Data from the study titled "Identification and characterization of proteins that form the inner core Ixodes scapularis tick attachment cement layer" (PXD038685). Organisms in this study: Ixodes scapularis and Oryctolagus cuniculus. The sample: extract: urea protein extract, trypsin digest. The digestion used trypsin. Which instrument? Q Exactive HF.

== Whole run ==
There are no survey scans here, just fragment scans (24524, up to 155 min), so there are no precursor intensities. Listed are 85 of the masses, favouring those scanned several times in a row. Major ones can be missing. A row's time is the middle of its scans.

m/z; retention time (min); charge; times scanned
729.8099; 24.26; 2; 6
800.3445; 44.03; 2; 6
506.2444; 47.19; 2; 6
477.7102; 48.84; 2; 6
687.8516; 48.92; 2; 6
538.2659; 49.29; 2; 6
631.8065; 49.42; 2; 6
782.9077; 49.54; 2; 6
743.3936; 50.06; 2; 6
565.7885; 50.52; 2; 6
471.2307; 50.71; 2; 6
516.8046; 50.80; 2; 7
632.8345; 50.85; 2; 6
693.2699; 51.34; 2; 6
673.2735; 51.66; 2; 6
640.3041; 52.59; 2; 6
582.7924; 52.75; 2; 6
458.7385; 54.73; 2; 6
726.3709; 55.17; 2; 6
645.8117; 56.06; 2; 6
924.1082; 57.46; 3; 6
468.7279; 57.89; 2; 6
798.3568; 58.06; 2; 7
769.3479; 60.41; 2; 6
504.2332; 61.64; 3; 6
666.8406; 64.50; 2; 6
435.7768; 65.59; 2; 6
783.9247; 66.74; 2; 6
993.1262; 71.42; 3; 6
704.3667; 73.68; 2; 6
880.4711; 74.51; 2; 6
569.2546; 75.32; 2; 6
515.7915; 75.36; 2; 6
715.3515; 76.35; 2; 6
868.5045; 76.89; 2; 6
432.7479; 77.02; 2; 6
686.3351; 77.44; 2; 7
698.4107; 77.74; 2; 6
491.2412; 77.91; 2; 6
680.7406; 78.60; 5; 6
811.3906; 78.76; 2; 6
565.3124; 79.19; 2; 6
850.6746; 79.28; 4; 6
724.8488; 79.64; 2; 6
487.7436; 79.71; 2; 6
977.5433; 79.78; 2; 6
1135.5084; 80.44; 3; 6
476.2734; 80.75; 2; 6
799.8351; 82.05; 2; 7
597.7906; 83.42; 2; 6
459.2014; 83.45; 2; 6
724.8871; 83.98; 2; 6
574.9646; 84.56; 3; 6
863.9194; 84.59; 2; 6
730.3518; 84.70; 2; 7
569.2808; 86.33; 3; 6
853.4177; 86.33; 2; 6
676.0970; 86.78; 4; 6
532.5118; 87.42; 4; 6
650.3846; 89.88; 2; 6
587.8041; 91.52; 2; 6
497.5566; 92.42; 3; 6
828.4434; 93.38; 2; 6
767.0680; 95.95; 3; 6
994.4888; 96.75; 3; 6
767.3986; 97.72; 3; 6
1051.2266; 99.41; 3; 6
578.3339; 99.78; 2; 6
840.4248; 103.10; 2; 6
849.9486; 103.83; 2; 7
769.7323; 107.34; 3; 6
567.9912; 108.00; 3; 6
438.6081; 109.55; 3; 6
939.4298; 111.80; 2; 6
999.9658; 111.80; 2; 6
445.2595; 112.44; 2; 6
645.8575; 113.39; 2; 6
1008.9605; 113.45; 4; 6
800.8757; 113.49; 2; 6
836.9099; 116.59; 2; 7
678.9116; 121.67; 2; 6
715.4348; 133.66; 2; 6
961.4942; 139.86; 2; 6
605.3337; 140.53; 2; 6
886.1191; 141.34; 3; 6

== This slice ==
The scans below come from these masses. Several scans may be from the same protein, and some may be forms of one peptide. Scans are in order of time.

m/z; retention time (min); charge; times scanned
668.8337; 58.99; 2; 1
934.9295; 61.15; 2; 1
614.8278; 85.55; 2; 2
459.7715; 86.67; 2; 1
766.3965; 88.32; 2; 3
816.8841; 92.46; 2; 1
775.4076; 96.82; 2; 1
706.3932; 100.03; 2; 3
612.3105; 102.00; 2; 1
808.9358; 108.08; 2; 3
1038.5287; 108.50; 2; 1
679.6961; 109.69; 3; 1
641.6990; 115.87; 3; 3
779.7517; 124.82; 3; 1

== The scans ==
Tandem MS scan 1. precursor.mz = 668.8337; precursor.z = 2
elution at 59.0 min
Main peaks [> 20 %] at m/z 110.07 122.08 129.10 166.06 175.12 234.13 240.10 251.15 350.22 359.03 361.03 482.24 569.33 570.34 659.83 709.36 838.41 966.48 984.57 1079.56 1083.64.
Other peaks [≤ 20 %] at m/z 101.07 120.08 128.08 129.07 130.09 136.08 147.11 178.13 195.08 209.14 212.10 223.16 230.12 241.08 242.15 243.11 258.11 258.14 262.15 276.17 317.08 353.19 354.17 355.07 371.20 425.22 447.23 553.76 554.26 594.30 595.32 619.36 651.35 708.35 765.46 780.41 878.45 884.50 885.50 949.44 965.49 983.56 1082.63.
Fragment ions:
ion	m/z
y1 +R	175.12
y2 +S	262.15
y3 +Y	425.22
y4 +G	482.24
y5 +L	595.32
y6 +N	709.36
y7 +E	838.41
y8 +Q	966.48
y9 +L	1079.56
b2 +QE	258.11
b3 +L	371.20
y8-NH3	949.44
b2-H2O	240.10
b2-NH3	241.08
b3-H2O	353.19
b3-NH3	354.17
a1	101.07
a2	230.12
p-H2O++	659.83
imm Y	136.08
Rank 1: QELQENLGYSR 0.99
Looks chimeric with: GANQSGINFGNTR (2+), giving b2 129.07, b3 243.11, y2 276.17, y4 447.23, y5 594.30, y6 708.35, y8 878.45, y9 965.49

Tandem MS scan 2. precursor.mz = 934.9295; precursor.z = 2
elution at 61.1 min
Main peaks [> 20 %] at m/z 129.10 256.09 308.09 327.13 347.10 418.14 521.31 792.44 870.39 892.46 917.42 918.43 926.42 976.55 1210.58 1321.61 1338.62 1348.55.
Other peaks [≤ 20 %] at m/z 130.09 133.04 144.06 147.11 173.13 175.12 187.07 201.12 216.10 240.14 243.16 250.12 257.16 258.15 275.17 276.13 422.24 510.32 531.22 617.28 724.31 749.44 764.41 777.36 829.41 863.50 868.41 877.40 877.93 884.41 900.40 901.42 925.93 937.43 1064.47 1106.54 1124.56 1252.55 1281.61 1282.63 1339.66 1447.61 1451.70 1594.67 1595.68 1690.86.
Fragment ions:
ion	m/z
y1 +K	147.11
y2 +Q	275.17
y3 +F	422.24
y4 +V	521.31
y6 +RD	792.44
y10	1210.58
y11 +Q	1338.62
y12 +I	1451.70
y15++ +AC(cam)A	877.40
b2 +DA	187.07
b3 +C(cam)	347.10
b4 +A	418.14
b5 +I	531.22
b12	1348.55
b13 +V	1447.61
b13++	724.31
b14 +F	1594.67
y1-H2O	129.10
y1-NH3	130.09
y2-H2O	257.16
y2-NH3	258.15
y11-NH3	1321.61
y15-H2O++	868.41
p-H2O++	925.93
p-NH3++	926.42
imm C(cam)	133.04
b14 isotope	1595.68
Rank 1: DAC(cam)AIQSSEDRDVFQK 0.99

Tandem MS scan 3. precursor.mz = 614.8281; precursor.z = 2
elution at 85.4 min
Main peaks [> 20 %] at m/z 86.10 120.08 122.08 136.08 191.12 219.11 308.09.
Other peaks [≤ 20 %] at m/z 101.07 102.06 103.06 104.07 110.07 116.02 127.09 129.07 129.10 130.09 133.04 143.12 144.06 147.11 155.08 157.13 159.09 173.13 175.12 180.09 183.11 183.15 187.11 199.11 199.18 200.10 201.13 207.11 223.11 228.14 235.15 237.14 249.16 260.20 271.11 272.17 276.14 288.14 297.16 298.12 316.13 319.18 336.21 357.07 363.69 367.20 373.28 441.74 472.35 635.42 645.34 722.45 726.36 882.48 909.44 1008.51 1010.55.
Fragment ions:
ion	m/z
y1 +K	147.11
y2 +L	260.20
y3 +L	373.28
y4 +V	472.35
y5 +Y	635.42
y6 +S	722.45
y7 +C(cam)	882.48
y7++	441.74
y9 +GA	1010.55
b2 +FA	219.11
b3 +G	276.14
y1-H2O	129.10
y1-NH3	130.09
a2	191.12
internal-AG-CO	101.07
internal-AG	129.07
internal-AGA	200.10
imm L/I	86.10
imm F	120.08
imm C(cam)	133.04
imm Y	136.08
Rank 1: FAGAC(cam)SYVLLK 0.99

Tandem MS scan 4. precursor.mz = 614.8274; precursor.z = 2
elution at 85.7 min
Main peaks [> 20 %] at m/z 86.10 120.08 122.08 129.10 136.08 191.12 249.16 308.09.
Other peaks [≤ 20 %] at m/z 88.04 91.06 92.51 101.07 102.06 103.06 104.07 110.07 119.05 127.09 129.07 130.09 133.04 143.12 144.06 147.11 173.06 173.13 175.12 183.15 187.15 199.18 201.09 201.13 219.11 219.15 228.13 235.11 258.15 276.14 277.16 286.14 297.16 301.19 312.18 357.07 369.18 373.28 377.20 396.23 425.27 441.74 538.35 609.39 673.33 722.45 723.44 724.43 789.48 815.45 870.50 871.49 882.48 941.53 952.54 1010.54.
The same precursor as scan 3 and at about the same time. Recurring here: that scan's b2, b3, y1, y3, y6, y7, y7++ and y9.
Fragment ions:
ion	m/z
y1 +K	147.11
y3 +LL	373.28
y6 +SYV	722.45
y7 +C(cam)	882.48
y7++	441.74
y9 +GA	1010.54
b2 +FA	219.11
b3 +G	276.14
y1-H2O	129.10
y1-NH3	130.09
a2	191.12
internal-AG-CO	101.07
internal-AG	129.07
imm L/I	86.10
imm F	120.08
imm C(cam)	133.04
imm Y	136.08
Rank 1: FAGAC(cam)SYVLLK 0.98

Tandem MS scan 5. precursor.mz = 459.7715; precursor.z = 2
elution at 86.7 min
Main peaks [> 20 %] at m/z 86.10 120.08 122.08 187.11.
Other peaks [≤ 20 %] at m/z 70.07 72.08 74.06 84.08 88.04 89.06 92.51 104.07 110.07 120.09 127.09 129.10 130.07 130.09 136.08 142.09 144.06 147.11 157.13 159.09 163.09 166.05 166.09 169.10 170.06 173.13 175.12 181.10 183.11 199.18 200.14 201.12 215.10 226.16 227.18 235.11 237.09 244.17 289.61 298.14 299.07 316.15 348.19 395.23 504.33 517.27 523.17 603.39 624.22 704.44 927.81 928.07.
Fragment ions:
ion	m/z
y1 +K	147.11
y2 +P	244.17
y4 +FL	504.33
y5 +V	603.39
y6 +T	704.44
b2 +DV	215.10
b3 +T	316.15
y1-H2O	129.10
y1-NH3	130.09
y2-H2O	226.16
b3-H2O	298.14
a1	88.04
a2	187.11
internal-VT-CO	173.13
internal-VT-H2O	183.11
internal-VT	201.12
internal-TVF	348.19
imm P	70.07
imm V	72.08
imm T	74.06
imm K-NH3	84.08
imm L/I	86.10
imm F	120.08
Rank 1: DVTVFLPK 0.99

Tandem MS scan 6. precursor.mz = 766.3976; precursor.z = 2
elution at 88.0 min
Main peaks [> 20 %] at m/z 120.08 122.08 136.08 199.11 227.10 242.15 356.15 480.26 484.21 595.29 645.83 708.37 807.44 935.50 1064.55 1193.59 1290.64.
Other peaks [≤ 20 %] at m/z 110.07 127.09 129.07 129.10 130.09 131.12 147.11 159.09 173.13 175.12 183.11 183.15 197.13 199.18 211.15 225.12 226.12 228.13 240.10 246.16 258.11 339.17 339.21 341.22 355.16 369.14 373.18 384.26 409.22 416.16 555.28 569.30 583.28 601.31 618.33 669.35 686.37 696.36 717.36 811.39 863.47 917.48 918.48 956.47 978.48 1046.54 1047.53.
Fragment ions:
ion	m/z
y1 +R	175.12
y2 +A	246.16
y3 +Y	409.22
y4 +A	480.26
y5 +D	595.29
y6 +L	708.37
y7 +V	807.44
y8 +Q	935.50
y9 +E	1064.55
y10 +E	1193.59
y11 +P	1290.64
y11++	645.83
b2 +AG	129.07
b3 +L	242.15
b4 +P	339.21
y8-H2O	917.48
y8-NH3	918.48
y9-H2O	1046.54
y9-NH3	1047.53
internal-LP-CO	183.15
internal-PE-CO	199.11
internal-LP	211.15
internal-PE	227.10
internal-QV	228.13
internal-EQ-H2O	240.10
internal-EQ	258.11
internal-QVL	341.22
internal-PEE	356.15
internal-PEEQ	484.21
internal-PEEQV	583.28
internal-PEEQVL	696.36
imm Y	136.08
Rank 1: AGLPEEQVLDAYAR 0.99

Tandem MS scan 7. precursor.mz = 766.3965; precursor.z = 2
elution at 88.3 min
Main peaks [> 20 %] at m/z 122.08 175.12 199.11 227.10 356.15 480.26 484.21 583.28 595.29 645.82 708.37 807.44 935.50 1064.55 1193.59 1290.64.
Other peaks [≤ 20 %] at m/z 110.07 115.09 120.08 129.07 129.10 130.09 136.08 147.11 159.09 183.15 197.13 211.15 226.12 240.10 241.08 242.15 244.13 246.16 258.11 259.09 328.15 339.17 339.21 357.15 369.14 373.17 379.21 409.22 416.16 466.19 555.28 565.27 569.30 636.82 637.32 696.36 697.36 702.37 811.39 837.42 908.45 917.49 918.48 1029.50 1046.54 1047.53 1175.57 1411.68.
Same precursor as scan 6 and at about the same time. Recurring here: that scan's y5, y6, y7, y8, y9, y10, y11 and y11++.
Fragment ions:
ion	m/z
y1 +R	175.12
y2 +A	246.16
y3 +Y	409.22
y4 +A	480.26
y5 +D	595.29
y6 +L	708.37
y7 +V	807.44
y8 +Q	935.50
y9 +E	1064.55
y10 +E	1193.59
y11 +P	1290.64
y11++	645.82
y12++ +L	702.37
b2 +AG	129.07
b3 +L	242.15
b4 +P	339.21
y8-H2O	917.49
y8-NH3	918.48
y9-H2O	1046.54
y9-NH3	1047.53
y10-H2O	1175.57
y11-H2O++	636.82
y11-NH3++	637.32
internal-LP-CO	183.15
internal-PE-CO	199.11
internal-LP	211.15
internal-PE	227.10
internal-EQ-H2O	240.10
internal-EE-H2O	241.08
internal-EQ	258.11
internal-EE	259.09
internal-PEE	356.15
internal-PEEQ	484.21
internal-PEEQV	583.28
internal-PEEQVL	696.36
imm Y	136.08
Rank 1: AGLPEEQVLDAYAR 0.99

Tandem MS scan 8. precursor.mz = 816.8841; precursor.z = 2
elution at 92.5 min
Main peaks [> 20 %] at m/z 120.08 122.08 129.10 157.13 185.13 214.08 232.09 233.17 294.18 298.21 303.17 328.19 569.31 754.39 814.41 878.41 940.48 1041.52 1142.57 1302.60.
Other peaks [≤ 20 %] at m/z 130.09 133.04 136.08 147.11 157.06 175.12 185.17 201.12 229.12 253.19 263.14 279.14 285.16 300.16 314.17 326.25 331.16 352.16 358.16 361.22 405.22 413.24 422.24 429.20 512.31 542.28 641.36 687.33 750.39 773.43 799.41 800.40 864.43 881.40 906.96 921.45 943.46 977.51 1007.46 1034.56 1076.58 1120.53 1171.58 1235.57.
Fragment ions:
ion	m/z
y1 +K	147.11
y2 +F	294.18
y3 +Q	422.24
y4 +F	569.31
y6 +GQ	754.39
y7 +W	940.48
y8 +T	1041.52
y9 +T	1142.57
y10 +C(cam)	1302.60
b3 +SSG	232.09
b4 +V	331.16
y1-H2O	129.10
y1-NH3	130.09
y3-NH3	405.22
b2-H2O	157.06
b3-H2O	214.08
a4	303.17
imm F	120.08
imm C(cam)	133.04
Rank 1: SSGVC(cam)TTWGQFQFK 0.99
Looks chimeric with: AILVDLEPGTM(ox)DSVR (2+), giving y1 175.12, b2 185.13, b3 298.21, y3 361.22, b5 512.31, y8 878.41, y9 1007.46, y10 1120.53, y11 1235.57

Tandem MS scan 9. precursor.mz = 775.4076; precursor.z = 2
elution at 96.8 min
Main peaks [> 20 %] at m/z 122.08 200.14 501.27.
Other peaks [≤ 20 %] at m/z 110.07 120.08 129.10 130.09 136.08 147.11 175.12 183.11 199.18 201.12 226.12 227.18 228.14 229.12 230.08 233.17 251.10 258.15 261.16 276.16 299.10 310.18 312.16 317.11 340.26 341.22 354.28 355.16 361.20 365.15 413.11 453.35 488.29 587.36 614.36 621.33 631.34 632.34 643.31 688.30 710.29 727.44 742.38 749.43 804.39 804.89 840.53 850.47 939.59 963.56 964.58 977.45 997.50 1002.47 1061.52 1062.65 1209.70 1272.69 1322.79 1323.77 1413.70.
Fragment ions:
ion	m/z
y1 +K	147.11
y2 +E	276.16
y4 +PQ	501.27
y5 +L	614.36
y6 +L	727.44
y7 +I	840.53
y8 +V	939.59
b3 +GGD	230.08
b7	710.29
y1-H2O	129.10
y1-NH3	130.09
y2-H2O	258.15
internal-ILL	340.26
internal-PQE	355.16
imm Y	136.08
Rank 1: GGDYSMVILLPQEK 0.95

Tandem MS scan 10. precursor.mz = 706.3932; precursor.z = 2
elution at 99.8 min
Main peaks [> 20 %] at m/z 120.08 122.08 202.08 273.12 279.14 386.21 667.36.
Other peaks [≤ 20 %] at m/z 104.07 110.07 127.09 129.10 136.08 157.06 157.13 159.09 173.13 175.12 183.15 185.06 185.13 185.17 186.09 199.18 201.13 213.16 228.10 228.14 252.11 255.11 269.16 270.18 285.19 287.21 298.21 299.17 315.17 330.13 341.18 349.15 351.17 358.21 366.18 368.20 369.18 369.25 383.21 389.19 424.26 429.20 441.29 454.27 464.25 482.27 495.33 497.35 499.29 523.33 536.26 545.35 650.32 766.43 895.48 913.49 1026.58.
Fragment ions:
ion	m/z
y2 +HL	269.16
y3 +N	383.21
y4 +V	482.27
y6 +GQ	667.36
y7 +V	766.43
y8 +F	913.49
y9 +L	1026.58
b2 +SN	202.08
b3 +A	273.12
b4 +I	386.21
b5 +L	499.29
y3-NH3	366.18
b2-NH3	185.06
b3-H2O	255.11
b4-H2O	368.20
b4-NH3	369.18
a4	358.21
internal-AI-CO	157.13
internal-AI	185.13
internal-NA	186.09
internal-QV	228.14
internal-NH	252.11
internal-AIL	298.21
internal-NAI	299.17
imm H	110.07
imm F	120.08
Rank 1: SNAILFVGQVNHL 0.99

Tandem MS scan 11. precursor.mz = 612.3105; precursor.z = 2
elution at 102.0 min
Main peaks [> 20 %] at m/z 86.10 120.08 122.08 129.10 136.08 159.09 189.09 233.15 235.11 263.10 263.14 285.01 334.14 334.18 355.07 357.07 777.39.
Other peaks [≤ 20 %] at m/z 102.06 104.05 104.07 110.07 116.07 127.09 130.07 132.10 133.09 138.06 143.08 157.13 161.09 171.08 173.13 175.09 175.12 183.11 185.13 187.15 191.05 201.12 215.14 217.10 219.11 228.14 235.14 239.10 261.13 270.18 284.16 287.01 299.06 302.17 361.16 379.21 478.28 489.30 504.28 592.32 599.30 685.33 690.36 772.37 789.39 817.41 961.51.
Fragment ions:
ion	m/z
y1 +R	175.12
y4 +SLE	504.28
y5 +W	690.36
y6 +S	777.39
y8 +AI	961.51
b2 +DF	263.10
b3 +A	334.14
a2	235.11
internal-SWS	361.16
imm L/I	86.10
imm E	102.06
imm F	120.08
imm W	159.09
Rank 1: DFAISWSLER 0.99

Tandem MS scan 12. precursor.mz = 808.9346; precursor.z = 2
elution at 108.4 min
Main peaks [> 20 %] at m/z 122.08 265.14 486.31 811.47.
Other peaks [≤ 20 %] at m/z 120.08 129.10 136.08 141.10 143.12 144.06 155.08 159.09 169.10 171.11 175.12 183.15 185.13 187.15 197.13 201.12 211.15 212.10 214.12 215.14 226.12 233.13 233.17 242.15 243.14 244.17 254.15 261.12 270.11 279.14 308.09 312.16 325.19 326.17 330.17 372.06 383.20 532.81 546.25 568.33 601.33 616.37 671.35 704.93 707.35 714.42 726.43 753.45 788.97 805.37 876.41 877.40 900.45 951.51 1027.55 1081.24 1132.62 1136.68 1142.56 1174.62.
Fragment ions:
ion	m/z
y1 +R	175.12
y4 +PLT	486.31
y5 +D	601.33
y6 +L	714.42
y7 +P	811.47
y9 +SE	1027.55
y10 +F	1174.62
b2 +IE	243.14
b3 +S	330.17
b3-H2O	312.16
a2	215.14
internal-PLD	326.17
imm F	120.08
Rank 1: IESLFSEPLDPLTR 0.99

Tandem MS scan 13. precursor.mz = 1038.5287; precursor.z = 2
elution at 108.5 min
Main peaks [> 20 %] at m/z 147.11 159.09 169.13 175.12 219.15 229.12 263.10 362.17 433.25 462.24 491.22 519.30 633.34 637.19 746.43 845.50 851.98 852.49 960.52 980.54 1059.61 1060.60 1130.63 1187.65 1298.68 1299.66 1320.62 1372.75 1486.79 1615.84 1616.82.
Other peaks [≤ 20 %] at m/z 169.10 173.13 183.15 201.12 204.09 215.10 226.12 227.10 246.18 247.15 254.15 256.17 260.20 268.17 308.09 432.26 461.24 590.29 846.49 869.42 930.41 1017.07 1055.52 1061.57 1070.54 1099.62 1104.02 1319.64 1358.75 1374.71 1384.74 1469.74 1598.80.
Fragment ions:
ion	m/z
y1 +K	147.11
y2 +V	246.18
y3 +W	432.26
y4 +S	519.30
y5 +N	633.34
y6 +I	746.43
y7 +V	845.50
y8 +D	960.52
y10 +AV	1130.63
y11 +G	1187.65
y14 +NGQ	1486.79
b2 +VD	215.10
b3 +F	362.17
b4 +V	461.24
b5 +E	590.29
y12-NH3	1298.68
y14-NH3	1469.74
y15-NH3	1598.80
internal-VE-CO	201.12
internal-FV-CO	219.15
internal-VE	229.12
internal-FV	247.15
internal-DF	263.10
internal-DFVE	491.22
imm W	159.09
Rank 1: VDFVENGQGAVDVINSWVK 0.99

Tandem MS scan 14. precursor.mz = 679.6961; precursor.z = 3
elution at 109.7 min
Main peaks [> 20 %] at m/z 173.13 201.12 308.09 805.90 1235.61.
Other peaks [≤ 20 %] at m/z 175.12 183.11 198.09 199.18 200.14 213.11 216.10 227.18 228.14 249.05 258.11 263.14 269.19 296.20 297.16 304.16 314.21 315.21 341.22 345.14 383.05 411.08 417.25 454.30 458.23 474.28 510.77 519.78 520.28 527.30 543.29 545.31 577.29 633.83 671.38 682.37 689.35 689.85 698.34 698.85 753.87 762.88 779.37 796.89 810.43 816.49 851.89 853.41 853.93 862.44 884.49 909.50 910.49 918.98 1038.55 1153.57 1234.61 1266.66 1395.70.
Fragment ions:
ion	m/z
y1 +R	175.12
y2 +E	304.16
y3 +L	417.25
y4 +Q	545.31
y5 +H	682.37
y6 +Q	810.43
y7 +V	909.50
y8 +E	1038.55
y8++	519.78
y9 +D	1153.57
y9++	577.29
y10 +L	1266.66
y10++	633.83
y11 +E	1395.70
y13++ +SQ	805.90
y14++ +L	862.44
y15++ +L	918.98
b2 +SL	201.12
b3 +L	314.21
y4-H2O	527.30
y8-H2O++	510.77
y11-H2O++	689.35
y12-NH3++	753.87
y13-H2O++	796.89
y14-NH3++	853.93
b2-H2O	183.11
b3-H2O	296.20
a2	173.13
internal-SQ-H2O	198.09
internal-LL-CO	199.18
internal-VQ-CO	200.14
internal-SQ	216.10
internal-LL	227.18
internal-VQ	228.14
internal-QE	258.11
internal-SQE	345.14
internal-LSQE	458.23
y8++ isotope	520.28
Rank 1: SLLLSQELDEVQHQLER 0.99

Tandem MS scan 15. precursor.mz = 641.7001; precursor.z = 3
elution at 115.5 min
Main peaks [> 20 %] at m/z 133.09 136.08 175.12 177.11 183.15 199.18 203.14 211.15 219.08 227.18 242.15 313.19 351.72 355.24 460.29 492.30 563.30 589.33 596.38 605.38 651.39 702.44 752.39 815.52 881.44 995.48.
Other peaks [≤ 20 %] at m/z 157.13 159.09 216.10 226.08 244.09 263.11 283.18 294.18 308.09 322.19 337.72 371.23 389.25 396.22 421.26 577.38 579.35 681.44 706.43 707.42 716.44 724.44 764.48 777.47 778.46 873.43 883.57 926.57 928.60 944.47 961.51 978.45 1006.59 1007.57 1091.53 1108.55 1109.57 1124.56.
Fragment ions:
ion	m/z
y1 +R	175.12
y3 +TL	389.25
y4 +A	460.29
y5 +E	589.33
y6 +Y	752.39
y7 +E	881.44
y8 +N	995.48
y9 +L	1108.55
b3 +AIH	322.19
b5 +LG	492.30
b6 +L	605.38
b7 +P	702.44
b7++	351.72
b8 +L	815.52
b9 +L	928.60
y8-NH3	978.45
y9-NH3	1091.53
b6-H2O++	294.18
a2	157.13
a6	577.38
internal-LP-CO	183.15
internal-LL-CO	199.18
internal-LP	211.15
internal-NE-CO	216.10
internal-NE-H2O	226.08
internal-LL	227.18
internal-NE	244.09
internal-IHLG	421.26
imm Y	136.08
Rank 1: AIHLGLPLLNEYEATLR 0.99

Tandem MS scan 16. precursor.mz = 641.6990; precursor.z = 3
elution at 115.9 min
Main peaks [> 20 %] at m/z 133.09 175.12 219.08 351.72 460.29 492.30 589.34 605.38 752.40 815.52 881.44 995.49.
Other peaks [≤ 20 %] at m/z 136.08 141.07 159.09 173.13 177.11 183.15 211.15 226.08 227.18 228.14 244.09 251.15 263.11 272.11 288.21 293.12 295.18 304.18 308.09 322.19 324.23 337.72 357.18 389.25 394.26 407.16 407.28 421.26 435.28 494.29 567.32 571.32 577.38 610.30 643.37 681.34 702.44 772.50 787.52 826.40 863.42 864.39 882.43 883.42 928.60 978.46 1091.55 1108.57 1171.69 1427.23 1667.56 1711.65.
Same precursor as scan 15 and at about the same time. The peaks in common include scan 15's y1, y3, y4, y5, y6, y7, y8 and y9.
Fragment ions:
ion	m/z
y1 +R	175.12
y2 +L	288.21
y3 +T	389.25
y4 +A	460.29
y5 +E	589.34
y6 +Y	752.40
y7 +E	881.44
y8 +N	995.49
y9 +L	1108.57
b3 +AIH	322.19
b4 +L	435.28
b5 +G	492.30
b6 +L	605.38
b7 +P	702.44
b7++	351.72
b8 +L	815.52
b9 +L	928.60
b11 +NE	1171.69
y5-H2O	571.32
y7-H2O	863.42
y8-NH3	978.46
y9-NH3	1091.55
b3-H2O	304.18
a6	577.38
a8	787.52
internal-LP-CO	183.15
internal-LP	211.15
internal-NE-H2O	226.08
internal-LL	227.18
internal-LN	228.14
internal-NE	244.09
internal-IH	251.15
internal-EY	293.12
internal-LPL	324.23
internal-LNE	357.18
internal-NEY	407.16
internal-IHLG	421.26
internal-PLLNE	567.32
imm Y	136.08
Rank 1: AIHLGLPLLNEYEATLR 0.99

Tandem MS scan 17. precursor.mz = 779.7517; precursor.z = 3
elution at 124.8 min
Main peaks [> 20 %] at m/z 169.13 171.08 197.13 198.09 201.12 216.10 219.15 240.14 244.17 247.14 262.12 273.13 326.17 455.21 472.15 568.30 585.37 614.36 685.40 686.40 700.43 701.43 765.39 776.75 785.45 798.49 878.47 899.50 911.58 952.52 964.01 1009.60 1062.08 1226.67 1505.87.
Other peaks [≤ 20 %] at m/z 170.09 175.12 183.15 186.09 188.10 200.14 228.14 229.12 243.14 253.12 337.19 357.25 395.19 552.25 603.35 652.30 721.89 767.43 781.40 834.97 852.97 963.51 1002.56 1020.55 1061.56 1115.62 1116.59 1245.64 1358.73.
Fragment ions:
ion	m/z
y2 +PK	244.17
y5 +NQK	614.36
y6 +A	685.40
y7 +I	798.49
y8 +L	911.58
y11 +ADE	1226.67
y17++	963.51
y19++ +PV	1061.56
b2 +QS	216.10
b2-H2O	198.09
b4-NH3	395.19
b6-H2O	652.30
b7-H2O	765.39
b8-H2O	878.47
a2	188.10
internal-PVE	326.17
internal-PVEE	455.21
internal-PVEEL	568.30
y17++ isotope	964.01
Rank 1: QSPVEELLSQADELIANQKPK 0.90

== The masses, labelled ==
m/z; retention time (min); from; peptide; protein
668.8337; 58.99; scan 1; QELQENLGYSR; Secreted salivary gland peptide, putative (B7QL34)
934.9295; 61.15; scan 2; DAC(cam)AIQSSEDRDVFQK; Putative hemolectin (A0A4D5RDM6)
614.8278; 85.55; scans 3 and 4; FAGAC(cam)SYVLLK; Putative hemolectin (A0A4D5RDM6)
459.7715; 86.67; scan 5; DVTVFLPK; Secreted salivary gland peptide, putative (B7QL34)
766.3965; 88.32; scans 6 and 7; AGLPEEQVLDAYAR; Secreted salivary gland peptide, putative (B7QL34)
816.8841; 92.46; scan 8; SSGVC(cam)TTWGQFQFK; Putative hemolectin (A0A4D5RDM6)
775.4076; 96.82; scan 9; GGDYSMVILLPQEK; Secreted salivary gland peptide, putative (B7QL34)
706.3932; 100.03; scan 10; SNAILFVGQVNHL; Secreted salivary gland peptide, putative (B7QL34)
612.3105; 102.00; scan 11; DFAISWSLER; Putative hemolectin (A0A4D5RDM6)
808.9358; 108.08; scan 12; IESLFSEPLDPLTR; Secreted salivary gland peptide, putative (B7QL34)
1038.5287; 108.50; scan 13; VDFVENGQGAVDVINSWVK; Secreted salivary gland peptide, putative (B7QL34)
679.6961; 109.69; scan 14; SLLLSQELDEVQHQLER; Titin, putative (B7PGA5)
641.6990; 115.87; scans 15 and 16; AIHLGLPLLNEYEATLR; Secreted salivary gland peptide, putative (B7QL34)
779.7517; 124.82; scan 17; QSPVEELLSQADELIANQKPK; Titin, putative (B7PGA5)

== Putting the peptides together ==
- Scans 1, 5, 6, 7, 9, 10, 12, 13, 15 and 16: 8 peptides of Secreted salivary gland peptide, putative (IscW_ISCW023620, B7QL34). These scans cover residues 69-93, 114-130, 140-158, 165-178, 243-256, 282-289 and 381-393 of its 393 residues.
- Scans 2, 3, 4, 8 and 11: 4 peptides of Putative hemolectin (A0A4D5RDM6). These scans cover residues 205-218, 227-237, 362-371 and 381-396 of its 1000 residues.
- Scans 14 and 17: 2 peptides of Titin, putative (IscW_ISCW017763, B7PGA5). These scans cover residues 128-148 and 192-208 of its 1421 residues.